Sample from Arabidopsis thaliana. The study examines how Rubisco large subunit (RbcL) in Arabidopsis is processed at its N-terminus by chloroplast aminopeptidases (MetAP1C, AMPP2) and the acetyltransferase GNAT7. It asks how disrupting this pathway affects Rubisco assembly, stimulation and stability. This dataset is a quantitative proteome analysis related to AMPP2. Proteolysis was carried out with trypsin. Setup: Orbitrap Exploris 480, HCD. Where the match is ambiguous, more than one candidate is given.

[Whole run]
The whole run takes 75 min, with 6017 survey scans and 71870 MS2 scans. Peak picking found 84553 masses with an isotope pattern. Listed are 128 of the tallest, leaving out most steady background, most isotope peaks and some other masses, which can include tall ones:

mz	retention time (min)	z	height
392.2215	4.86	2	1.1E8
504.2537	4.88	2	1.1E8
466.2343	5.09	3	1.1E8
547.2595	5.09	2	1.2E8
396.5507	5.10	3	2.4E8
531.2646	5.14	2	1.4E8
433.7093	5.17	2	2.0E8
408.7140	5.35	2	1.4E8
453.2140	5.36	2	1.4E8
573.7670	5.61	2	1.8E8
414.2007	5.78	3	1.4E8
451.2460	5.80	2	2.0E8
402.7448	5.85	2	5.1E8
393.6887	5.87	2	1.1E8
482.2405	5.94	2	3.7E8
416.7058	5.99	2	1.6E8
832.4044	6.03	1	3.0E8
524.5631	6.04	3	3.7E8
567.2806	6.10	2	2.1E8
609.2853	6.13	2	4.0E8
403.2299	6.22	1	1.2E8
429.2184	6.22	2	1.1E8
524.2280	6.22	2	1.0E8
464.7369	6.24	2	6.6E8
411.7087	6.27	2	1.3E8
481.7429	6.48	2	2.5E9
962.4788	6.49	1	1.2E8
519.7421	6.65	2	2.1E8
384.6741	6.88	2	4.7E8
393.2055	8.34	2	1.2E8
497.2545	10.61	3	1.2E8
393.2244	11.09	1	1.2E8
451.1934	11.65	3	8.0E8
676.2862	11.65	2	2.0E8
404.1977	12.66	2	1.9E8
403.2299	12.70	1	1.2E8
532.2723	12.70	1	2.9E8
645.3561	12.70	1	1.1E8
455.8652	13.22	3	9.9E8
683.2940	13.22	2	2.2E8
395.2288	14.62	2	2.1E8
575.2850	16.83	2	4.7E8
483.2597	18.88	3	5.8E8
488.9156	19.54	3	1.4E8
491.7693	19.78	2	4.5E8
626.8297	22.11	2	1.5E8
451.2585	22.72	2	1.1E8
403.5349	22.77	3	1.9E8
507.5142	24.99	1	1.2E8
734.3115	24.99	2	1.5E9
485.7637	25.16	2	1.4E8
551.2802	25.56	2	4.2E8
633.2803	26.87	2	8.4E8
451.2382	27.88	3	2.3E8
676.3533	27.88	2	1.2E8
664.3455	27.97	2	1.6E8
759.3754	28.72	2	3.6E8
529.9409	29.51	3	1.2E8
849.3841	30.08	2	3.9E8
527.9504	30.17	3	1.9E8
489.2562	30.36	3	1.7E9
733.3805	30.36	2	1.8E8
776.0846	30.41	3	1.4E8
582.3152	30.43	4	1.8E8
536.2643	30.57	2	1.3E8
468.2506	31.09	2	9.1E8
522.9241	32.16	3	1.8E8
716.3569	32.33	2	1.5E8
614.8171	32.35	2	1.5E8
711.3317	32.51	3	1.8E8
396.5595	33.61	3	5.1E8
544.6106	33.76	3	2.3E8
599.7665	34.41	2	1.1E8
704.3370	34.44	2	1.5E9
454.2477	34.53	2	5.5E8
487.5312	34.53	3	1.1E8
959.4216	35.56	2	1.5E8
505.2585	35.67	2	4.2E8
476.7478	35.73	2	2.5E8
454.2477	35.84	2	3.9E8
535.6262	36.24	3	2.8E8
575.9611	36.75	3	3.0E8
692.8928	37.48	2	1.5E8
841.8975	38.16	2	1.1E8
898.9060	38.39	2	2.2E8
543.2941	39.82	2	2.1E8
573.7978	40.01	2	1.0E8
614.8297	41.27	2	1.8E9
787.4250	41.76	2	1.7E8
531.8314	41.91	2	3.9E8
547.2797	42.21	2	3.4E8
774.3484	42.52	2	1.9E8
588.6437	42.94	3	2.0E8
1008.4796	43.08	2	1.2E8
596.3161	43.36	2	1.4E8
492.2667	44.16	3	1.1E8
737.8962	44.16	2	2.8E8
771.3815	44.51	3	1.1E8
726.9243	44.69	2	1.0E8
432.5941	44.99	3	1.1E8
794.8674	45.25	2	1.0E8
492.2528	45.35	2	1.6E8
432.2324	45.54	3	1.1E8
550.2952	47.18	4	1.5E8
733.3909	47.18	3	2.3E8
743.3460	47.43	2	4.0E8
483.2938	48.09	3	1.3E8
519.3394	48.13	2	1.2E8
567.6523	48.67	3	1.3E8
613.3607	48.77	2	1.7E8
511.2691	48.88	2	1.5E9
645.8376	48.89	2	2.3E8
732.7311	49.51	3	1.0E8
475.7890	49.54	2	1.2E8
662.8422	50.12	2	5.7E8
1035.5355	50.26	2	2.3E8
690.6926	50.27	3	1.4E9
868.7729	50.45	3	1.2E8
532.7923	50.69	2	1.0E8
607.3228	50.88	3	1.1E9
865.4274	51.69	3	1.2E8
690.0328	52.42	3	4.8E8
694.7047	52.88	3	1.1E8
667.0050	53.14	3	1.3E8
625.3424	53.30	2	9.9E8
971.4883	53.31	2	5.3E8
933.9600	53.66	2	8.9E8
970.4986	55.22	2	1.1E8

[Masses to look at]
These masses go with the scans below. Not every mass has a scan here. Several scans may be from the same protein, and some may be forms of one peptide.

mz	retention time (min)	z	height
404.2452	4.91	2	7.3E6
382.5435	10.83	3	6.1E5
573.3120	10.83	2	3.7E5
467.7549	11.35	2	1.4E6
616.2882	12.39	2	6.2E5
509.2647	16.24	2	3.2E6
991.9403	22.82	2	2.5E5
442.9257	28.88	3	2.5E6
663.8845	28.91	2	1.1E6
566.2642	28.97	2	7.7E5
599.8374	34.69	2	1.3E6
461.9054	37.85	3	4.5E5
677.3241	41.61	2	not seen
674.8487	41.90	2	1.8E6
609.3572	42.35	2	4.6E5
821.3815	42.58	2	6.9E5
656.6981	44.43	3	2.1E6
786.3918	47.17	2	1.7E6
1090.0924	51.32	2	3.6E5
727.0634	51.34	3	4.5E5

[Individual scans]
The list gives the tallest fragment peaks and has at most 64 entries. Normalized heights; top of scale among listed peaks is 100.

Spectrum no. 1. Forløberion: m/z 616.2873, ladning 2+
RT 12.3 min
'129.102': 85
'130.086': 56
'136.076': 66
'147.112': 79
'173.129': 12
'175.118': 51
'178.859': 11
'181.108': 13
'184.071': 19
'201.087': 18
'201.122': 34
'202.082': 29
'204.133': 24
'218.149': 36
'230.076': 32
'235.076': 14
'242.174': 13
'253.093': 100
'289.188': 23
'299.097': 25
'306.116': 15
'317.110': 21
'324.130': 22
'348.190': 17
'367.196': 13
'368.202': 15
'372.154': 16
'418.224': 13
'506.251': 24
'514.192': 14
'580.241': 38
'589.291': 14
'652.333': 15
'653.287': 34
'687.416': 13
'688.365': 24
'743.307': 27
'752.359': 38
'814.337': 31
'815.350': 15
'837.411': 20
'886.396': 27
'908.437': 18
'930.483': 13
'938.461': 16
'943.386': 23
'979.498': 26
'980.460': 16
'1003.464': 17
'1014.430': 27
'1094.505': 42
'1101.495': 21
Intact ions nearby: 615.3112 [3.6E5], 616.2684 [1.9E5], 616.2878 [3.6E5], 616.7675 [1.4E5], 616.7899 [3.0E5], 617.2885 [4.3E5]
Possible identities: {"HDAANAYAEAAK": "99%"}
Protein: Alpha-soluble NSF attachment protein 2 (ASNAP2, Q9SPE6)
Matched peaks:
'129.102': 85 y1-H2O
'130.086': 56 y1-NH3
'136.076': 66 Imm-Y
'147.112': 79 y1
'173.129': 12 none
'175.118': 51 none
'178.859': 11 none
'181.108': 13 none
'184.071': 19 none
'201.087': 18 internal-AE
'201.122': 34 y2-NH3
'202.082': 29 none
'204.133': 24 none
'218.149': 36 y2
'230.076': 32 none
'235.076': 14 none
'242.174': 13 none
'253.093': 100 b2
'289.188': 23 y3
'299.097': 25 none
'306.116': 15 b3-H2O
'317.110': 21 none
'324.130': 22 b3
'348.190': 17 none
'367.196': 13 none
'368.202': 15 none
'372.154': 16 b7++
'418.224': 13 y4
'506.251': 24 none
'514.192': 14 none
'580.241': 38 b6
'589.291': 14 none
'652.333': 15 y6
'653.287': 34 none
'687.416': 13 none
'688.365': 24 none
'743.307': 27 b7
'752.359': 38 none
'814.337': 31 b8
'815.350': 15 none
'837.411': 20 y8
'886.396': 27 none
'908.437': 18 y9
'930.483': 13 none
'938.461': 16 none
'943.386': 23 b9
'979.498': 26 y10
'980.460': 16 none
'1003.464': 17 none
'1014.430': 27 b10
'1094.505': 42 y11
'1101.495': 21 none

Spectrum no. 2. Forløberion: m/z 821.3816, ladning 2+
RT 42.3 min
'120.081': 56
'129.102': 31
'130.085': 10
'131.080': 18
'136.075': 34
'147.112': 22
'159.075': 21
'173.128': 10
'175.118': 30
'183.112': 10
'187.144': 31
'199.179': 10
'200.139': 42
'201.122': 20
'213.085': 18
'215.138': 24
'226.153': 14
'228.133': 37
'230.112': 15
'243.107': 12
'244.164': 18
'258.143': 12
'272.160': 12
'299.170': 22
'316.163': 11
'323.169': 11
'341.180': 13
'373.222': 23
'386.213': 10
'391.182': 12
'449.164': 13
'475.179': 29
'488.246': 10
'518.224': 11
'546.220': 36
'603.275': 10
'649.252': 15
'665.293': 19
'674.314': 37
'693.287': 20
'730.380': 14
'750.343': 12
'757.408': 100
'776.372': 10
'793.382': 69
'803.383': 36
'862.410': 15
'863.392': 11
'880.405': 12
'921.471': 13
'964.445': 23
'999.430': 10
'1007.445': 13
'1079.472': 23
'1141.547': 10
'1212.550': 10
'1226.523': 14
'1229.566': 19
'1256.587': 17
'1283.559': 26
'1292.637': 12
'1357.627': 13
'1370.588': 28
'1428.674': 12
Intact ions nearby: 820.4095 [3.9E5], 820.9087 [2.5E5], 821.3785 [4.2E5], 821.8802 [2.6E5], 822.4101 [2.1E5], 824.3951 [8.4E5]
Possible identities: {"SALSGFDTTIEEDEK": "99%"}
Protein: [Fructose-bisphosphate aldolase]-lysine N-methyltransferase, chloroplastic (LSMT-L, Q9XI84)
Matched peaks:
'120.081': 56 Imm-F
'129.102': 31 y1-H2O
'130.085': 10 y1-NH3
'131.080': 18 a2
'136.075': 34 none
'147.112': 22 y1
'159.075': 21 b2
'173.128': 10 none
'175.118': 30 none
'183.112': 10 none
'187.144': 31 none
'199.179': 10 none
'200.139': 42 none
'201.122': 20 none
'213.085': 18 none
'215.138': 24 none
'226.153': 14 none
'228.133': 37 none
'230.112': 15 none
'243.107': 12 none
'244.164': 18 a3
'258.143': 12 y2-H2O
'272.160': 12 b3
'299.170': 22 none
'316.163': 11 none
'323.169': 11 none
'341.180': 13 b4-H2O
'373.222': 23 none
'386.213': 10 none
'391.182': 12 y3
'449.164': 13 none
'475.179': 29 none
'488.246': 10 none
'518.224': 11 none
'546.220': 36 none
'603.275': 10 none
'649.252': 15 none
'665.293': 19 none
'674.314': 37 none
'693.287': 20 none
'730.380': 14 none
'750.343': 12 none
'757.408': 100 none
'776.372': 10 none
'793.382': 69 none
'803.383': 36 none
'862.410': 15 none
'863.392': 11 y7
'880.405': 12 b9
'921.471': 13 none
'964.445': 23 y8
'999.430': 10 none
'1007.445': 13 none
'1079.472': 23 y9
'1141.547': 10 none
'1212.550': 10 none
'1226.523': 14 y10
'1229.566': 19 none
'1256.587': 17 none
'1283.559': 26 y11
'1292.637': 12 none
'1357.627': 13 none
'1370.588': 28 y12
'1428.674': 12 none

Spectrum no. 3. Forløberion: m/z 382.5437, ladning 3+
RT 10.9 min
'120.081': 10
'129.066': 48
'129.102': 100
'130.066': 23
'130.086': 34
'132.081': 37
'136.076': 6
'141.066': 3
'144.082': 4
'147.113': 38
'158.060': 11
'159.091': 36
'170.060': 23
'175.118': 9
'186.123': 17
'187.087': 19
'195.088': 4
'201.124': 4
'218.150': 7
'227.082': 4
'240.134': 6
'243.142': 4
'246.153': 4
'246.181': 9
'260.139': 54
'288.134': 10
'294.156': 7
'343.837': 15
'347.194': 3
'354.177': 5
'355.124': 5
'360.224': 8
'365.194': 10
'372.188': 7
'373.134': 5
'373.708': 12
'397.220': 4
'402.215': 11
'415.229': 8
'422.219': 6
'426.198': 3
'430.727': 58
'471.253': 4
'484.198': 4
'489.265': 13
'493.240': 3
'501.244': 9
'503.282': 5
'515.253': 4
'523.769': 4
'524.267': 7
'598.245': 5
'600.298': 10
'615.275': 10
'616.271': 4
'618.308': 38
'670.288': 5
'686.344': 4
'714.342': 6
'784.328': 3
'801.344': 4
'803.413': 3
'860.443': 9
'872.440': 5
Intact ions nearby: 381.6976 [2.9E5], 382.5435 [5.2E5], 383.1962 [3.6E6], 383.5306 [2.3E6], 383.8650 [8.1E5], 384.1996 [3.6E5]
Possible identities: {"KGAASVEGVEAK": "99%"}
Protein: NAD(P)H dehydrogenase (quinone) FQR1 (FQR1, Q9LSQ5)
Matched peaks:
'120.081': 10 b3-H2O++
'129.066': 48 none
'129.102': 100 y1-H2O
'130.066': 23 none
'130.086': 34 y1-NH3
'132.081': 37 none
'136.076': 6 none
'141.066': 3 none
'144.082': 4 none
'147.113': 38 y1
'158.060': 11 none
'159.091': 36 none
'170.060': 23 none
'175.118': 9 none
'186.123': 17 b2
'187.087': 19 none
'195.088': 4 none
'201.124': 4 y2-NH3
'218.150': 7 y2
'227.082': 4 none
'240.134': 6 b3-NH3
'243.142': 4 y5-H2O++
'246.153': 4 none
'246.181': 9 none
'260.139': 54 none
'288.134': 10 none
'294.156': 7 none
'343.837': 15 none
'347.194': 3 y3
'354.177': 5 none
'355.124': 5 none
'360.224': 8 none
'365.194': 10 none
'372.188': 7 none
'373.134': 5 none
'373.708': 12 none
'397.220': 4 b5-H2O
'402.215': 11 none
'415.229': 8 b5
'422.219': 6 none
'426.198': 3 none
'430.727': 58 none
'471.253': 4 none
'484.198': 4 none
'489.265': 13 none
'493.240': 3 none
'501.244': 9 none
'503.282': 5 y5
'515.253': 4 none
'523.769': 4 none
'524.267': 7 none
'598.245': 5 none
'600.298': 10 none
'615.275': 10 none
'616.271': 4 none
'618.308': 38 none
'670.288': 5 none
'686.344': 4 none
'714.342': 6 none
'784.328': 3 none
'801.344': 4 none
'803.413': 3 none
'860.443': 9 none
'872.440': 5 y9-NH3

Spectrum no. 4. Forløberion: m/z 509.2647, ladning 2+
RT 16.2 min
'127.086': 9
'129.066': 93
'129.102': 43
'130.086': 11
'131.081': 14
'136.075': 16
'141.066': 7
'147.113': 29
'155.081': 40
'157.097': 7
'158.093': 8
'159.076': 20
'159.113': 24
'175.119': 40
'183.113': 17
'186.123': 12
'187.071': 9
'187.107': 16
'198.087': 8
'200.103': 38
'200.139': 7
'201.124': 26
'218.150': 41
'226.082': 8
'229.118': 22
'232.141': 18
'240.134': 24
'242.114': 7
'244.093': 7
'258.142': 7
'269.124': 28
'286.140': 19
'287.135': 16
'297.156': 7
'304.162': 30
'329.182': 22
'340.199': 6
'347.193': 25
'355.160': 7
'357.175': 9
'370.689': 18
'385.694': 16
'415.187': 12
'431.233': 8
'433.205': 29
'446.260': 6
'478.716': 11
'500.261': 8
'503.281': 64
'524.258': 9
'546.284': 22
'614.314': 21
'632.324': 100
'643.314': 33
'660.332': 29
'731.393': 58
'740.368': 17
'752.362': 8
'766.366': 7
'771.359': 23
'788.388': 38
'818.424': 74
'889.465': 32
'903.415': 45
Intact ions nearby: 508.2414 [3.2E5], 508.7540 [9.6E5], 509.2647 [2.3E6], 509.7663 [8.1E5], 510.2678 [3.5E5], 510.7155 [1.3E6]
Against scan 3, this peptide measures about 128.09 Da lighter. Shared peaks include scan 3's y1, y2, y3 and y5. Moved by the same mass: scan 3's b5 to 287.135 (b4 here).
Possible identities: {"GAASVEGVEAK": "99%"}
Protein: NAD(P)H dehydrogenase (quinone) FQR1 (FQR1, Q9LSQ5)
Matched peaks:
'127.086': 9 none
'129.066': 93 b2
'129.102': 43 y1-H2O
'130.086': 11 y1-NH3
'131.081': 14 internal-AS-CO
'136.075': 16 none
'141.066': 7 internal-AS-H2O
'147.113': 29 y1
'155.081': 40 none
'157.097': 7 internal-GV
'158.093': 8 none
'159.076': 20 internal-AS
'159.113': 24 internal-SV-CO
'175.119': 40 none
'183.113': 17 none
'186.123': 12 none
'187.071': 9 internal-EG
'187.107': 16 internal-SV
'198.087': 8 none
'200.103': 38 b3
'200.139': 7 y2-H2O
'201.124': 26 y2-NH3
'218.150': 41 y2
'226.082': 8 none
'229.118': 22 none
'232.141': 18 none
'240.134': 24 none
'242.114': 7 none
'244.093': 7 none
'258.142': 7 none
'269.124': 28 b4-H2O
'286.140': 19 internal-VEG
'287.135': 16 b4
'297.156': 7 none
'304.162': 30 none
'329.182': 22 y3-H2O
'340.199': 6 none
'347.193': 25 y3
'355.160': 7 none
'357.175': 9 none
'370.689': 18 none
'385.694': 16 none
'415.187': 12 none
'431.233': 8 none
'433.205': 29 none
'446.260': 6 y4
'478.716': 11 none
'500.261': 8 precursor-H2O++
'503.281': 64 y5
'524.258': 9 none
'546.284': 22 none
'614.314': 21 y6-H2O
'632.324': 100 y6
'643.314': 33 none
'660.332': 29 none
'731.393': 58 y7
'740.368': 17 none
'752.362': 8 none
'766.366': 7 none
'771.359': 23 none
'788.388': 38 none
'818.424': 74 y8
'889.465': 32 y9
'903.415': 45 none
Probably mixed in: LDQNIEER [z=2] - 175.119 (y1), 229.118 (b2), 304.162 (y2), 357.175 (b3), 433.205 (y3), 546.284 (y4), 660.332 (y5), 788.388 (y6), 903.415 (y7)

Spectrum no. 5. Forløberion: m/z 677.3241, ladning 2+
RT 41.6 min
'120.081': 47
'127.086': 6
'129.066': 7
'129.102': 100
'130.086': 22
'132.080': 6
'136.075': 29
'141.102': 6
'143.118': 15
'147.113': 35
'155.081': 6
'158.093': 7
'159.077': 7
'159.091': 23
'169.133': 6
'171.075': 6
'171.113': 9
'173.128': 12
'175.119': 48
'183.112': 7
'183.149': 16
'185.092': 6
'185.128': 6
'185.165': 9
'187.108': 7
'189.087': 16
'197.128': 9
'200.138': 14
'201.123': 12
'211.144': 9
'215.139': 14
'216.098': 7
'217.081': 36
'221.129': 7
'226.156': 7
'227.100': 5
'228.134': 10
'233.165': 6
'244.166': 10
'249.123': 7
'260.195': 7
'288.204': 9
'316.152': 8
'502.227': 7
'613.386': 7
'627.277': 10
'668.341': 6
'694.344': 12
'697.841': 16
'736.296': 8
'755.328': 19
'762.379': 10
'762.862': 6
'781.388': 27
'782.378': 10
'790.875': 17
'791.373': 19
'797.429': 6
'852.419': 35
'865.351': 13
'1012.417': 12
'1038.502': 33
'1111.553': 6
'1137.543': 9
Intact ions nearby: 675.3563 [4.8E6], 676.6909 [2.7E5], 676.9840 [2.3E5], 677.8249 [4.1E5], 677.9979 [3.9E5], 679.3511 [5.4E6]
Possible identities: {"SEVWASGLYADR": "99%"}
Protein: Amine oxidase [copper-containing] alpha 2, peroxisomal (CuAOalpha2, F4IAX0)
Matched peaks:
'120.081': 47 none
'127.086': 6 none
'129.066': 7 none
'129.102': 100 none
'130.086': 22 none
'132.080': 6 none
'136.075': 29 Imm-Y
'141.102': 6 none
'143.118': 15 none
'147.113': 35 none
'155.081': 6 none
'158.093': 7 y1-NH3
'159.077': 7 none
'159.091': 23 Imm-W
'169.133': 6 none
'171.075': 6 none
'171.113': 9 none
'173.128': 12 none
'175.119': 48 y1
'183.112': 7 none
'183.149': 16 none
'185.092': 6 none
'185.128': 6 none
'185.165': 9 none
'187.108': 7 none
'189.087': 16 a2
'197.128': 9 none
'200.138': 14 none
'201.123': 12 none
'211.144': 9 none
'215.139': 14 none
'216.098': 7 internal-ASG
'217.081': 36 b2
'221.129': 7 none
'226.156': 7 none
'227.100': 5 none
'228.134': 10 none
'233.165': 6 none
'244.166': 10 none
'249.123': 7 none
'260.195': 7 none
'288.204': 9 none
'316.152': 8 b3
'502.227': 7 b4
'613.386': 7 none
'627.277': 10 none
'668.341': 6 none
'694.344': 12 y6
'697.841': 16 none
'736.296': 8 none
'755.328': 19 none
'762.379': 10 none
'762.862': 6 none
'781.388': 27 y7
'782.378': 10 none
'790.875': 17 none
'791.373': 19 none
'797.429': 6 none
'852.419': 35 y8
'865.351': 13 none
'1012.417': 12 none
'1038.502': 33 y9
'1111.553': 6 none
'1137.543': 9 none

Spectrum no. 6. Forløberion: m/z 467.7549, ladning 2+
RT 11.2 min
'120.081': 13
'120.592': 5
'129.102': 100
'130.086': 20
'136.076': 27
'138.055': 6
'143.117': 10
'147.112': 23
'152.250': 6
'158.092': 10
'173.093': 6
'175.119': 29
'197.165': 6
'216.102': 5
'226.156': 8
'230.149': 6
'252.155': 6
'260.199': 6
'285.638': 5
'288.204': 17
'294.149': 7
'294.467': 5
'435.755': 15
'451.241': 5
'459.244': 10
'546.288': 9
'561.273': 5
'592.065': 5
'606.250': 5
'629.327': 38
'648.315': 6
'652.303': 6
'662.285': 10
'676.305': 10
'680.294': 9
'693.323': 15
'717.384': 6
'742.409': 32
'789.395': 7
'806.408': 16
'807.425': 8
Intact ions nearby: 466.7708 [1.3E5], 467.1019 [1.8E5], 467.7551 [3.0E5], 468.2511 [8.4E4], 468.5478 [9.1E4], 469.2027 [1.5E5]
Possible identities: {"KLM[Oxidation]EEIR": "99%"}
Protein: Chaperone protein ClpC1, chloroplastic (CLPC1, Q9FI56) (or a close relative)
Matched peaks:
'120.081': 13 none
'120.592': 5 none
'129.102': 100 none
'130.086': 20 none
'136.076': 27 none
'138.055': 6 none
'143.117': 10 none
'147.112': 23 none
'152.250': 6 none
'158.092': 10 y1-NH3
'173.093': 6 none
'175.119': 29 y1
'197.165': 6 none
'216.102': 5 none
'226.156': 8 none
'230.149': 6 none
'252.155': 6 none
'260.199': 6 none
'285.638': 5 none
'288.204': 17 y2
'294.149': 7 none
'294.467': 5 none
'435.755': 15 precursor-CH4SO++
'451.241': 5 none
'459.244': 10 precursor-NH3++
'546.288': 9 y4
'561.273': 5 none
'592.065': 5 none
'606.250': 5 none
'629.327': 38 y5-CH4SO
'648.315': 6 none
'652.303': 6 none
'662.285': 10 none
'676.305': 10 y5-NH3
'680.294': 9 none
'693.323': 15 y5
'717.384': 6 none
'742.409': 32 y6-CH4SO
'789.395': 7 none
'806.408': 16 y6
'807.425': 8 none

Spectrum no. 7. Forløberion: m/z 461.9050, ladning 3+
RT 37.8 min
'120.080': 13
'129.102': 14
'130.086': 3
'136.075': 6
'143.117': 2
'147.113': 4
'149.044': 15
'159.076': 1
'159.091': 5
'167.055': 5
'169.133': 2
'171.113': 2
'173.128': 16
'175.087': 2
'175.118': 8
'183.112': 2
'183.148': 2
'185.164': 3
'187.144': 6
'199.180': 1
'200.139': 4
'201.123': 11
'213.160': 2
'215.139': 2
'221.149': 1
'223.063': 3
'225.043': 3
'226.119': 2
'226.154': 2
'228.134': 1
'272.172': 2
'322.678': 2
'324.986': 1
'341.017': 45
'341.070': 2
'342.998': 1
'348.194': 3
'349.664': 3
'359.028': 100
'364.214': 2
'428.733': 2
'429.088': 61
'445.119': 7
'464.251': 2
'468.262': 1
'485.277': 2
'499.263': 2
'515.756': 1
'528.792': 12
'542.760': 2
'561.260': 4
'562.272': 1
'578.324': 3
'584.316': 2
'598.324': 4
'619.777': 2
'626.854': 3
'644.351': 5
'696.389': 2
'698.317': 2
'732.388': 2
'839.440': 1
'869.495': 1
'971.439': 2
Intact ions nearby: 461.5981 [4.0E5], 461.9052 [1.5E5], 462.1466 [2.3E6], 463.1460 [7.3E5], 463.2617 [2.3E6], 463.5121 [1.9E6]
Possible identities: {"SLVLSWHSSPDR": "90%"}
Protein: Amine oxidase [copper-containing] alpha 2, peroxisomal (CuAOalpha2, F4IAX0)
Matched peaks:
'120.080': 13 none
'129.102': 14 none
'130.086': 3 none
'136.075': 6 none
'143.117': 2 none
'147.113': 4 none
'149.044': 15 none
'159.076': 1 none
'159.091': 5 Imm-W
'167.055': 5 none
'169.133': 2 none
'171.113': 2 none
'173.128': 16 a2
'175.087': 2 none
'175.118': 8 y1
'183.112': 2 b2-H2O
'183.148': 2 none
'185.164': 3 none
'187.144': 6 none
'199.180': 1 none
'200.139': 4 none
'201.123': 11 b2
'213.160': 2 none
'215.139': 2 none
'221.149': 1 none
'223.063': 3 none
'225.043': 3 none
'226.119': 2 none
'226.154': 2 none
'228.134': 1 none
'272.172': 2 none
'322.678': 2 none
'324.986': 1 none
'341.017': 45 none
'341.070': 2 none
'342.998': 1 none
'348.194': 3 none
'349.664': 3 y6++
'359.028': 100 none
'364.214': 2 none
'428.733': 2 none
'429.088': 61 none
'445.119': 7 none
'464.251': 2 none
'468.262': 1 none
'485.277': 2 none
'499.263': 2 b9++
'515.756': 1 none
'528.792': 12 none
'542.760': 2 y9++
'561.260': 4 y5
'562.272': 1 none
'578.324': 3 none
'584.316': 2 none
'598.324': 4 none
'619.777': 2 none
'626.854': 3 none
'644.351': 5 none
'696.389': 2 none
'698.317': 2 y6
'732.388': 2 none
'839.440': 1 none
'869.495': 1 none
'971.439': 2 y8

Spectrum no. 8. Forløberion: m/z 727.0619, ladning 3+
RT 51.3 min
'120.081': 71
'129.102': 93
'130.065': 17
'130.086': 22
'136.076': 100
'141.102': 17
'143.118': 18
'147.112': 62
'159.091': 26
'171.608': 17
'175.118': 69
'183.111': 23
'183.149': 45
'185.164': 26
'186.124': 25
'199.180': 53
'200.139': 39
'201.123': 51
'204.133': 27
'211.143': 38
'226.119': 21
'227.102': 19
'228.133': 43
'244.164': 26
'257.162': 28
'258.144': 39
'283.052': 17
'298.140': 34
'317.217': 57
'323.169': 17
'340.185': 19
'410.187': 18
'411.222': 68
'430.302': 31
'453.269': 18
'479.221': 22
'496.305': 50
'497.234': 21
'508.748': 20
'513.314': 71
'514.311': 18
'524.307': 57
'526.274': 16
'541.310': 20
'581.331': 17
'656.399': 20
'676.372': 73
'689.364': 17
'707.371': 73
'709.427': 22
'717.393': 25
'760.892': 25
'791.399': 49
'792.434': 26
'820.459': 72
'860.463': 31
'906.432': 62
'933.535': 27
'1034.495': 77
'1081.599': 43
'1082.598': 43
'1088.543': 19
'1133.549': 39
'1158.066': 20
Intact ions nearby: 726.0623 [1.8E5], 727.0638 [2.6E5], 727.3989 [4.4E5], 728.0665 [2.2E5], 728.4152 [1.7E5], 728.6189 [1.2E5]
Possible identities: {"LLPGPASSPLLVQDDYPQIR": "90%"}
Protein: Amine oxidase [copper-containing] alpha 2, peroxisomal (CuAOalpha2, F4IAX0)
Matched peaks:
'120.081': 71 none
'129.102': 93 none
'130.065': 17 none
'130.086': 22 none
'136.076': 100 Imm-Y
'141.102': 17 none
'143.118': 18 none
'147.112': 62 none
'159.091': 26 none
'171.608': 17 none
'175.118': 69 y1
'183.111': 23 none
'183.149': 45 none
'185.164': 26 none
'186.124': 25 none
'199.180': 53 a2
'200.139': 39 none
'201.123': 51 none
'204.133': 27 none
'211.143': 38 none
'226.119': 21 internal-GPA
'227.102': 19 none
'228.133': 43 none
'244.164': 26 none
'257.162': 28 y4++
'258.144': 39 none
'283.052': 17 none
'298.140': 34 none
'317.217': 57 none
'323.169': 17 internal-PGPA
'340.185': 19 none
'410.187': 18 none
'411.222': 68 none
'430.302': 31 none
'453.269': 18 none
'479.221': 22 none
'496.305': 50 none
'497.234': 21 internal-PGPASS
'508.748': 20 y8-H2O++
'513.314': 71 y4
'514.311': 18 none
'524.307': 57 none
'526.274': 16 none
'541.310': 20 none
'581.331': 17 none
'656.399': 20 none
'676.372': 73 y5
'689.364': 17 y19+++
'707.371': 73 none
'709.427': 22 none
'717.393': 25 none
'760.892': 25 none
'791.399': 49 y6
'792.434': 26 none
'820.459': 72 b9
'860.463': 31 none
'906.432': 62 y7
'933.535': 27 b10
'1034.495': 77 y8
'1081.599': 43 none
'1082.598': 43 none
'1088.543': 19 none
'1133.549': 39 y9
'1158.066': 20 none

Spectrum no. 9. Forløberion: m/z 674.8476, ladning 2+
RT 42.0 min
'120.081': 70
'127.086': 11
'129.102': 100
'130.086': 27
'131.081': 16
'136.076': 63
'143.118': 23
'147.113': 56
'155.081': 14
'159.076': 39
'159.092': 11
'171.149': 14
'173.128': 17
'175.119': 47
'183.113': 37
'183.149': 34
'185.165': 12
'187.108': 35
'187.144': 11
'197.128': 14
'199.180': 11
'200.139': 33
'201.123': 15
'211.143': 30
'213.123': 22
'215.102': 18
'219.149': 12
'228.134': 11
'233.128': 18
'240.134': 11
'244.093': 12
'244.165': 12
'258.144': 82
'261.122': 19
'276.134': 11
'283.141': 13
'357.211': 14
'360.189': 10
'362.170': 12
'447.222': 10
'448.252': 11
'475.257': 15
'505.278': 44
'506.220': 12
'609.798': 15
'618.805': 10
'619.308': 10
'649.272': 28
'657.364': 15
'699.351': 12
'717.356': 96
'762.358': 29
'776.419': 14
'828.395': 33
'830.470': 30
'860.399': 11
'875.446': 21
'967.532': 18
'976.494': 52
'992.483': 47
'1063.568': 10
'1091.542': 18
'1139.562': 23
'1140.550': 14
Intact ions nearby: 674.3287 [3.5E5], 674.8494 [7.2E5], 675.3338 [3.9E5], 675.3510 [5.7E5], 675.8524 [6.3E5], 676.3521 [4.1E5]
Possible identities: {"SAVVFQPDGPGFK": "99%"}
Protein: Amine oxidase [copper-containing] alpha 2, peroxisomal (CuAOalpha2, F4IAX0)
Matched peaks:
'120.081': 70 Imm-F
'127.086': 11 none
'129.102': 100 y1-H2O
'130.086': 27 y1-NH3
'131.081': 16 a2
'136.076': 63 none
'143.118': 23 none
'147.113': 56 y1
'155.081': 14 none
'159.076': 39 b2
'159.092': 11 none
'171.149': 14 none
'173.128': 17 none
'175.119': 47 none
'183.113': 37 none
'183.149': 34 none
'185.165': 12 none
'187.108': 35 none
'187.144': 11 none
'197.128': 14 none
'199.180': 11 none
'200.139': 33 none
'201.123': 15 none
'211.143': 30 none
'213.123': 22 none
'215.102': 18 none
'219.149': 12 none
'228.134': 11 none
'233.128': 18 none
'240.134': 11 b3-H2O
'244.093': 12 none
'244.165': 12 none
'258.144': 82 b3
'261.122': 19 none
'276.134': 11 none
'283.141': 13 none
'357.211': 14 b4
'360.189': 10 none
'362.170': 12 none
'447.222': 10 none
'448.252': 11 y4
'475.257': 15 none
'505.278': 44 y5
'506.220': 12 none
'609.798': 15 none
'618.805': 10 none
'619.308': 10 none
'649.272': 28 none
'657.364': 15 none
'699.351': 12 y7-H2O
'717.356': 96 y7
'762.358': 29 none
'776.419': 14 none
'828.395': 33 y8-NH3
'830.470': 30 none
'860.399': 11 none
'875.446': 21 none
'967.532': 18 none
'976.494': 52 none
'992.483': 47 y9
'1063.568': 10 none
'1091.542': 18 y10
'1139.562': 23 none
'1140.550': 14 none

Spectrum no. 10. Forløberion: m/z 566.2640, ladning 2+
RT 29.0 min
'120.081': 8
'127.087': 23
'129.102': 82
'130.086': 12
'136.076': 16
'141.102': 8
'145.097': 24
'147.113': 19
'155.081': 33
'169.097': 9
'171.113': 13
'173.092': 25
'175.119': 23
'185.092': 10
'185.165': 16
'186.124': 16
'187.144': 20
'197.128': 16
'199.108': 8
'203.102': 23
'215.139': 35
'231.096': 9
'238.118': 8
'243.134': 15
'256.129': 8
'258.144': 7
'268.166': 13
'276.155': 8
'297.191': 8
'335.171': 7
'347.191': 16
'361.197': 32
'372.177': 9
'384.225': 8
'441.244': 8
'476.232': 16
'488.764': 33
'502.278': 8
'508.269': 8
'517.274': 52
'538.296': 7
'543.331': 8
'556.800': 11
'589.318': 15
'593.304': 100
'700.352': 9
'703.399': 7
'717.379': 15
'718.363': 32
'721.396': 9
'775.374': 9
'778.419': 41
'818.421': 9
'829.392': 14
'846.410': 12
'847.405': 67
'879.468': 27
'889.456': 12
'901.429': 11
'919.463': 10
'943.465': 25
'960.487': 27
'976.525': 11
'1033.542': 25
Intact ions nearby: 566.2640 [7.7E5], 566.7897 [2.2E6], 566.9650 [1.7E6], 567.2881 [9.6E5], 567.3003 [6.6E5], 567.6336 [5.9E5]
Possible identities: {"TEDYAYEIK": "85%", "TEDYAYIEK": "5%"}
Protein: [Fructose-bisphosphate aldolase]-lysine N-methyltransferase, chloroplastic (LSMT-L, Q9XI84)
Matched peaks, taking the likeliest candidate:
'120.081': 8 none
'127.087': 23 none
'129.102': 82 y1-H2O
'130.086': 12 y1-NH3
'136.076': 16 Imm-Y
'141.102': 8 none
'145.097': 24 none
'147.113': 19 y1
'155.081': 33 none
'169.097': 9 none
'171.113': 13 none
'173.092': 25 none
'175.119': 23 none
'185.092': 10 none
'185.165': 16 none
'186.124': 16 none
'187.144': 20 none
'197.128': 16 none
'199.108': 8 none
'203.102': 23 a2
'215.139': 35 none
'231.096': 9 b2
'238.118': 8 none
'243.134': 15 none
'256.129': 8 none
'258.144': 7 none
'268.166': 13 none
'276.155': 8 none
'297.191': 8 none
'335.171': 7 none
'347.191': 16 none
'361.197': 32 none
'372.177': 9 none
'384.225': 8 none
'441.244': 8 none
'476.232': 16 none
'488.764': 33 none
'502.278': 8 none
'508.269': 8 none
'517.274': 52 none
'538.296': 7 none
'543.331': 8 none
'556.800': 11 none
'589.318': 15 none
'593.304': 100 none
'700.352': 9 none
'703.399': 7 none
'717.379': 15 none
'718.363': 32 none
'721.396': 9 none
'775.374': 9 none
'778.419': 41 none
'818.421': 9 none
'829.392': 14 none
'846.410': 12 none
'847.405': 67 none
'879.468': 27 none
'889.456': 12 none
'901.429': 11 y7
'919.463': 10 none
'943.465': 25 none
'960.487': 27 none
'976.525': 11 none
'1033.542': 25 none

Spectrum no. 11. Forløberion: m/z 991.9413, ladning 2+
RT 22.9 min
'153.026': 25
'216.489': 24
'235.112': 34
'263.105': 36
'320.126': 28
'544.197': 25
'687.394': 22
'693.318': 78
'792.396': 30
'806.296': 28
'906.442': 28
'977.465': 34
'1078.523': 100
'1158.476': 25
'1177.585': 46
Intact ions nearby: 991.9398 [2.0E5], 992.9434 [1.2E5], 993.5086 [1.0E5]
Possible identities: {"M[Dioxidation]VGENNEVTANVGGGSSSNK": "40%"}
Protein: Chaperone protein ClpC1, chloroplastic (CLPC1, Q9FI56), if the peptide is right
Matched peaks:
'153.026': 25 none
'216.489': 24 none
'235.112': 34 a2
'263.105': 36 b2
'320.126': 28 b3
'544.197': 25 none
'687.394': 22 none
'693.318': 78 y8
'792.396': 30 y9
'806.296': 28 b7
'906.442': 28 y10
'977.465': 34 y11
'1078.523': 100 y12
'1158.476': 25 none
'1177.585': 46 y13

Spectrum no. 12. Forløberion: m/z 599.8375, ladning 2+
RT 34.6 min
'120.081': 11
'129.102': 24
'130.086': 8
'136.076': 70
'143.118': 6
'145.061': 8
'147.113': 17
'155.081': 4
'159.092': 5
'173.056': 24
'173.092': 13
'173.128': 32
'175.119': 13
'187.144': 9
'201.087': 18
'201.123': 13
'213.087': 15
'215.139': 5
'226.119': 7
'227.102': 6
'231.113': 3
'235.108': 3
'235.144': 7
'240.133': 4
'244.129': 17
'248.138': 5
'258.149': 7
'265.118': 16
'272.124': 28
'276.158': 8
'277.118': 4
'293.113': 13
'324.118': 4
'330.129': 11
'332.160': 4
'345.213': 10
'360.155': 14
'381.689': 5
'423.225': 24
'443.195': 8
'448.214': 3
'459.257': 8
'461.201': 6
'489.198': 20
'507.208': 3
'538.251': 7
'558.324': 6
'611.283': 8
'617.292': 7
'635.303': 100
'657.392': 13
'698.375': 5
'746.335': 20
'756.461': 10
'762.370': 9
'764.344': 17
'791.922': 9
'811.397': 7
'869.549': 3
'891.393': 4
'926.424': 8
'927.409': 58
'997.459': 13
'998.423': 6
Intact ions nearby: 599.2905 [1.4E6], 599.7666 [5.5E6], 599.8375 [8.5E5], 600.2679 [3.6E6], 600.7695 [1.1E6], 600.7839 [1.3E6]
Possible identities: {"AEELVVVNPTK": "90%"}
Protein: Amine oxidase [copper-containing] alpha 2, peroxisomal (CuAOalpha2, F4IAX0)
Matched peaks:
'120.081': 11 none
'129.102': 24 y1-H2O
'130.086': 8 y1-NH3
'136.076': 70 none
'143.118': 6 none
'145.061': 8 none
'147.113': 17 y1
'155.081': 4 none
'159.092': 5 none
'173.056': 24 none
'173.092': 13 a2
'173.128': 32 none
'175.119': 13 none
'187.144': 9 none
'201.087': 18 b2
'201.123': 13 none
'213.087': 15 none
'215.139': 5 none
'226.119': 7 none
'227.102': 6 none
'231.113': 3 none
'235.108': 3 none
'235.144': 7 none
'240.133': 4 none
'244.129': 17 none
'248.138': 5 none
'258.149': 7 none
'265.118': 16 none
'272.124': 28 none
'276.158': 8 none
'277.118': 4 none
'293.113': 13 none
'324.118': 4 none
'330.129': 11 b3
'332.160': 4 none
'345.213': 10 y3
'360.155': 14 none
'381.689': 5 none
'423.225': 24 none
'443.195': 8 none
'448.214': 3 none
'459.257': 8 y4
'461.201': 6 none
'489.198': 20 none
'507.208': 3 none
'538.251': 7 none
'558.324': 6 y5
'611.283': 8 none
'617.292': 7 none
'635.303': 100 none
'657.392': 13 y6
'698.375': 5 none
'746.335': 20 none
'756.461': 10 y7
'762.370': 9 none
'764.344': 17 none
'791.922': 9 none
'811.397': 7 none
'869.549': 3 y8
'891.393': 4 none
'926.424': 8 none
'927.409': 58 none
'997.459': 13 none
'998.423': 6 none
Probably mixed in: DGVYEPDFEK [z=2] - 173.056 (b2), 272.124 (b3), 423.225 (y3), 538.251 (y4), 635.303 (y5), 764.344 (y6), 927.409 (y7)

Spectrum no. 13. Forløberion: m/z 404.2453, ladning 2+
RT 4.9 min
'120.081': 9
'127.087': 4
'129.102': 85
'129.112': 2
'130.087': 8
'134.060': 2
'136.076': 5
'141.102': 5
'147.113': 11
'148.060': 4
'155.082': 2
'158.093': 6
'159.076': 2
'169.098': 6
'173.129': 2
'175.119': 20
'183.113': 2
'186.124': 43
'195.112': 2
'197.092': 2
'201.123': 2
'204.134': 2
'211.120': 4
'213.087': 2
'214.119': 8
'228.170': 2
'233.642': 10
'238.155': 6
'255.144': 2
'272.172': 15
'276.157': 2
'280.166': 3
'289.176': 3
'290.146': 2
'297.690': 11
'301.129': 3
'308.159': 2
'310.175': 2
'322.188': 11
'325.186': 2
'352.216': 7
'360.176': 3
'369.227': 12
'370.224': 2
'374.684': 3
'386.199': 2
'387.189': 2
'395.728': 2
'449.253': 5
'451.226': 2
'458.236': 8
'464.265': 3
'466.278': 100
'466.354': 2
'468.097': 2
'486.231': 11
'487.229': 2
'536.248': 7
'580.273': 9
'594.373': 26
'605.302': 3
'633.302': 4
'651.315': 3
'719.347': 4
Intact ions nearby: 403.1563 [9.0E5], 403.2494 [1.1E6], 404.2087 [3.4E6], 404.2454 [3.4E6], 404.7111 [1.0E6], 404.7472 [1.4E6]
Possible identities: {"NVKPPPR": "98%"}
Protein: Amine oxidase [copper-containing] alpha 2, peroxisomal (CuAOalpha2, F4IAX0)
Matched peaks:
'120.081': 9 none
'127.087': 4 none
'129.102': 85 none
'129.112': 2 none
'130.087': 8 none
'134.060': 2 none
'136.076': 5 none
'141.102': 5 none
'147.113': 11 none
'148.060': 4 none
'155.082': 2 none
'158.093': 6 y1-NH3
'159.076': 2 none
'169.098': 6 none
'173.129': 2 none
'175.119': 20 y1
'183.113': 2 none
'186.124': 43 a2
'195.112': 2 internal-PP
'197.092': 2 b2-NH3
'201.123': 2 none
'204.134': 2 none
'211.120': 4 none
'213.087': 2 none
'214.119': 8 b2
'228.170': 2 internal-VK
'233.642': 10 y4++
'238.155': 6 none
'255.144': 2 y2-NH3
'272.172': 15 y2
'276.157': 2 none
'280.166': 3 none
'289.176': 3 y5-NH3++
'290.146': 2 none
'297.690': 11 y5++
'301.129': 3 none
'308.159': 2 none
'310.175': 2 none
'322.188': 11 none
'325.186': 2 b3-NH3
'352.216': 7 none
'360.176': 3 none
'369.227': 12 y3
'370.224': 2 none
'374.684': 3 none
'386.199': 2 none
'387.189': 2 none
'395.728': 2 precursor-NH3++
'449.253': 5 y4-NH3
'451.226': 2 none
'458.236': 8 none
'464.265': 3 none
'466.278': 100 y4
'466.354': 2 none
'468.097': 2 none
'486.231': 11 none
'487.229': 2 none
'536.248': 7 none
'580.273': 9 none
'594.373': 26 y5
'605.302': 3 none
'633.302': 4 none
'651.315': 3 none
'719.347': 4 none

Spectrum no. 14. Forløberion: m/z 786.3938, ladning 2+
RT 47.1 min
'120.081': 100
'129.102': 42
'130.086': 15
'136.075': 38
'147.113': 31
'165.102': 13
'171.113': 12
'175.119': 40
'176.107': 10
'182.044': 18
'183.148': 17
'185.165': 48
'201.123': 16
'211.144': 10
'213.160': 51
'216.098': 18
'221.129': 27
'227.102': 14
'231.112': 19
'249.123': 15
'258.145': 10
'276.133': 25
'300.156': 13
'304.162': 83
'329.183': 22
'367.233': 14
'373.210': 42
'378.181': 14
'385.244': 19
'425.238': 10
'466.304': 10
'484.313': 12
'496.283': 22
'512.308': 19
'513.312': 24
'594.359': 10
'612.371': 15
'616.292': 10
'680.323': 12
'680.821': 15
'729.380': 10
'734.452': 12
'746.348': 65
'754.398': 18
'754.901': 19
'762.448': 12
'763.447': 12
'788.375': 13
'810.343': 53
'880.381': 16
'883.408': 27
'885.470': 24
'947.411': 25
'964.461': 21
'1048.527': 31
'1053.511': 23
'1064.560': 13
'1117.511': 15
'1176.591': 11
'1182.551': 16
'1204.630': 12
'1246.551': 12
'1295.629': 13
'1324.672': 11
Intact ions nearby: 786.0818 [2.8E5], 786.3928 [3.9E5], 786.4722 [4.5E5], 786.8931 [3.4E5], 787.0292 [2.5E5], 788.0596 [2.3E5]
Possible identities: {"FTFQYVGLNEPEK": "99%"}
Protein: Amine oxidase [copper-containing] alpha 2, peroxisomal (CuAOalpha2, F4IAX0)
Matched peaks:
'120.081': 100 Imm-F
'129.102': 42 y1-H2O
'130.086': 15 y1-NH3
'136.075': 38 Imm-Y
'147.113': 31 y1
'165.102': 13 none
'171.113': 12 none
'175.119': 40 none
'176.107': 10 none
'182.044': 18 none
'183.148': 17 none
'185.165': 48 none
'201.123': 16 none
'211.144': 10 none
'213.160': 51 none
'216.098': 18 none
'221.129': 27 a2
'227.102': 14 none
'231.112': 19 b2-H2O
'249.123': 15 b2
'258.145': 10 y2-H2O
'276.133': 25 none
'300.156': 13 none
'304.162': 83 none
'329.183': 22 none
'367.233': 14 none
'373.210': 42 y3
'378.181': 14 b3-H2O
'385.244': 19 none
'425.238': 10 none
'466.304': 10 none
'484.313': 12 none
'496.283': 22 none
'512.308': 19 none
'513.312': 24 none
'594.359': 10 none
'612.371': 15 none
'616.292': 10 y5
'680.323': 12 none
'680.821': 15 none
'729.380': 10 y6
'734.452': 12 none
'746.348': 65 none
'754.398': 18 none
'754.901': 19 none
'762.448': 12 none
'763.447': 12 none
'788.375': 13 none
'810.343': 53 none
'880.381': 16 none
'883.408': 27 none
'885.470': 24 y8
'947.411': 25 none
'964.461': 21 none
'1048.527': 31 y9
'1053.511': 23 b9-NH3
'1064.560': 13 none
'1117.511': 15 none
'1176.591': 11 y10
'1182.551': 16 b10-NH3
'1204.630': 12 none
'1246.551': 12 none
'1295.629': 13 none
'1324.672': 11 none

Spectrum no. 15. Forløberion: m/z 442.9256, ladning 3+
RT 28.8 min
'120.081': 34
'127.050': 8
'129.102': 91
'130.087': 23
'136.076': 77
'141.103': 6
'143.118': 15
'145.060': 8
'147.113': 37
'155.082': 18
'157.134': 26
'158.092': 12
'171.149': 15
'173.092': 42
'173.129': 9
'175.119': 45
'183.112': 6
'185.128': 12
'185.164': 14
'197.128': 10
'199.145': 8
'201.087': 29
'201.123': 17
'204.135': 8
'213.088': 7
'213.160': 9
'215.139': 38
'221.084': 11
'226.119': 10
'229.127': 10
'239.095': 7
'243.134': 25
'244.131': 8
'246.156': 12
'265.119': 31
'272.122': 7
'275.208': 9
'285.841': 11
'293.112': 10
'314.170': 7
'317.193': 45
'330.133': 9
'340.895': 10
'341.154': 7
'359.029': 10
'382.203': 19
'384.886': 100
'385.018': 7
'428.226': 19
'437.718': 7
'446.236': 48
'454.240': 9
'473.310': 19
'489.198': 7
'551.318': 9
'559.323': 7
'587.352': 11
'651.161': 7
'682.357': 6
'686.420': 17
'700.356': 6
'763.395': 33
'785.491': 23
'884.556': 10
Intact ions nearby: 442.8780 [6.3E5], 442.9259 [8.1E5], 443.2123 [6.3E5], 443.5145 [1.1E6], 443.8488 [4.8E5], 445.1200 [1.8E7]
Relative to scan 12, this peptide measures about 128.09 Da heavier. The peaks in common include scan 12's b2, b3 and y1. Shifted by that mass: that scan's y3 to 473.310 (y4 here), y4 to 587.352 (y5 here), y5 to 686.420 (y6 here), y6 to 785.491 (y7 here), y7 to 884.556 (y8 here).
Possible identities: {"AEELVVVNPTKK": "99%"}
Protein: Amine oxidase [copper-containing] alpha 2, peroxisomal (CuAOalpha2, F4IAX0)
Matched peaks:
'120.081': 34 none
'127.050': 8 none
'129.102': 91 y1-H2O
'130.087': 23 y1-NH3
'136.076': 77 none
'141.103': 6 none
'143.118': 15 none
'145.060': 8 none
'147.113': 37 y1
'155.082': 18 none
'157.134': 26 none
'158.092': 12 none
'171.149': 15 none
'173.092': 42 a2
'173.129': 9 none
'175.119': 45 none
'183.112': 6 none
'185.128': 12 none
'185.164': 14 none
'197.128': 10 none
'199.145': 8 none
'201.087': 29 b2
'201.123': 17 none
'204.135': 8 none
'213.088': 7 none
'213.160': 9 none
'215.139': 38 none
'221.084': 11 none
'226.119': 10 none
'229.127': 10 none
'239.095': 7 none
'243.134': 25 none
'244.131': 8 none
'246.156': 12 none
'265.119': 31 none
'272.122': 7 none
'275.208': 9 y2
'285.841': 11 none
'293.112': 10 none
'314.170': 7 none
'317.193': 45 none
'330.133': 9 b3
'340.895': 10 none
'341.154': 7 none
'359.029': 10 none
'382.203': 19 none
'384.886': 100 none
'385.018': 7 none
'428.226': 19 none
'437.718': 7 none
'446.236': 48 none
'454.240': 9 none
'473.310': 19 y4
'489.198': 7 none
'551.318': 9 none
'559.323': 7 none
'587.352': 11 y5
'651.161': 7 none
'682.357': 6 none
'686.420': 17 y6
'700.356': 6 none
'763.395': 33 none
'785.491': 23 y7
'884.556': 10 y8

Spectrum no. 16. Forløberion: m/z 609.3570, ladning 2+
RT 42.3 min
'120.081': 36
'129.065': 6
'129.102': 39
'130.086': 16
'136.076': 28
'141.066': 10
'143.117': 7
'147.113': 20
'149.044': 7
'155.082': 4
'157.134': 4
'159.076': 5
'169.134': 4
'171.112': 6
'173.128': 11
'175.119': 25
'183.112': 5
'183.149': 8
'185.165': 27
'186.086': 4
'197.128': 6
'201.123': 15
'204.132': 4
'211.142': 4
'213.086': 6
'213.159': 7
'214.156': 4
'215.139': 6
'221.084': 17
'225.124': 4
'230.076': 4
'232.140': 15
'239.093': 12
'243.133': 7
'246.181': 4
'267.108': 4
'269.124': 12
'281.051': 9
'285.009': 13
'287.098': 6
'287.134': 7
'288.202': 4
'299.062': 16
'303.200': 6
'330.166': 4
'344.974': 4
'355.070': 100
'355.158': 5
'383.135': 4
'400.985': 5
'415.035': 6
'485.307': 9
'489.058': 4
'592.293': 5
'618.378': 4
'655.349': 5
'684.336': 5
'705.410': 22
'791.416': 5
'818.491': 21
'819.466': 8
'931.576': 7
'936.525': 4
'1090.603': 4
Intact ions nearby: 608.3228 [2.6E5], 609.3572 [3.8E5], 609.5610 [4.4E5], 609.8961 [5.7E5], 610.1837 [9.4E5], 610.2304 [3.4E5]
Possible identities: {"GTQLLSTTLGVK": "99%"}
Protein: [Fructose-bisphosphate aldolase]-lysine N-methyltransferase, chloroplastic (LSMT-L, Q9XI84)
Matched peaks:
'120.081': 36 none
'129.065': 6 none
'129.102': 39 y1-H2O
'130.086': 16 y1-NH3
'136.076': 28 none
'141.066': 10 b2-H2O
'143.117': 7 none
'147.113': 20 y1
'149.044': 7 none
'155.082': 4 none
'157.134': 4 none
'159.076': 5 b2
'169.134': 4 none
'171.112': 6 none
'173.128': 11 none
'175.119': 25 none
'183.112': 5 none
'183.149': 8 none
'185.165': 27 none
'186.086': 4 none
'197.128': 6 none
'201.123': 15 none
'204.132': 4 none
'211.142': 4 none
'213.086': 6 none
'213.159': 7 none
'214.156': 4 none
'215.139': 6 none
'221.084': 17 none
'225.124': 4 none
'230.076': 4 none
'232.140': 15 none
'239.093': 12 none
'243.133': 7 none
'246.181': 4 y2
'267.108': 4 none
'269.124': 12 b3-H2O
'281.051': 9 none
'285.009': 13 none
'287.098': 6 none
'287.134': 7 b3
'288.202': 4 none
'299.062': 16 none
'303.200': 6 y3
'330.166': 4 none
'344.974': 4 none
'355.070': 100 none
'355.158': 5 none
'383.135': 4 none
'400.985': 5 none
'415.035': 6 none
'485.307': 9 none
'489.058': 4 none
'592.293': 5 none
'618.378': 4 y6
'655.349': 5 none
'684.336': 5 none
'705.410': 22 y7
'791.416': 5 none
'818.491': 21 y8
'819.466': 8 none
'931.576': 7 y9
'936.525': 4 none
'1090.603': 4 none

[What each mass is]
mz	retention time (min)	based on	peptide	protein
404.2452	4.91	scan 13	NVKPPPR	CuAOalpha2
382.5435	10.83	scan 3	KGAASVEGVEAK	FQR1
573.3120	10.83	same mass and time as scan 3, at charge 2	KGAASVEGVEAK	FQR1
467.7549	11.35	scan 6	KLM[Oxidation]EEIR	CLPC1 (or a close relative)
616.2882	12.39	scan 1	HDAANAYAEAAK	ASNAP2
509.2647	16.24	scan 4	GAASVEGVEAK	FQR1
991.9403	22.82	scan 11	M[Dioxidation]VGENNEVTANVGGGSSSNK (only a guess)	CLPC1, if the peptide is right
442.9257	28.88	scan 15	AEELVVVNPTKK	CuAOalpha2
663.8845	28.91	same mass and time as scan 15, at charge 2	AEELVVVNPTKK	CuAOalpha2
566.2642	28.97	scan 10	TEDYAYEIK	LSMT-L
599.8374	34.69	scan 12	AEELVVVNPTK	CuAOalpha2
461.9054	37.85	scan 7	SLVLSWHSSPDR	CuAOalpha2
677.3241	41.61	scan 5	SEVWASGLYADR	CuAOalpha2
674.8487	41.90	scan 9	SAVVFQPDGPGFK	CuAOalpha2
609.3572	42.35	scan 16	GTQLLSTTLGVK	LSMT-L
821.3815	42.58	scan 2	SALSGFDTTIEEDEK	LSMT-L
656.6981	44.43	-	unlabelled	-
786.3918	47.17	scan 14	FTFQYVGLNEPEK	CuAOalpha2
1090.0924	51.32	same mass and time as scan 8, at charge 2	LLPGPASSPLLVQDDYPQIR	CuAOalpha2
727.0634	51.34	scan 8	LLPGPASSPLLVQDDYPQIR	CuAOalpha2

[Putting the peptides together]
- Scans 2, 10 and 16: 3 peptides of [Fructose-bisphosphate aldolase]-lysine N-methyltransferase, chloroplastic (LSMT-L, Q9XI84). These scans cover residues 165-176, 244-252 and 400-414 of its 482 residues.
- Scans 3 and 4: 2 peptides of NAD(P)H dehydrogenase (quinone) FQR1 (FQR1, Q9LSQ5). These scans cover residues 25-36 of its 204 residues.
- Scans 5, 7, 8, 9, 12, 13, 14 and 15: 8 peptides of Amine oxidase [copper-containing] alpha 2, peroxisomal (CuAOalpha2, F4IAX0). These scans cover residues 56-87, 242-254, 528-539, 550-569 and 585-596 of its 677 residues.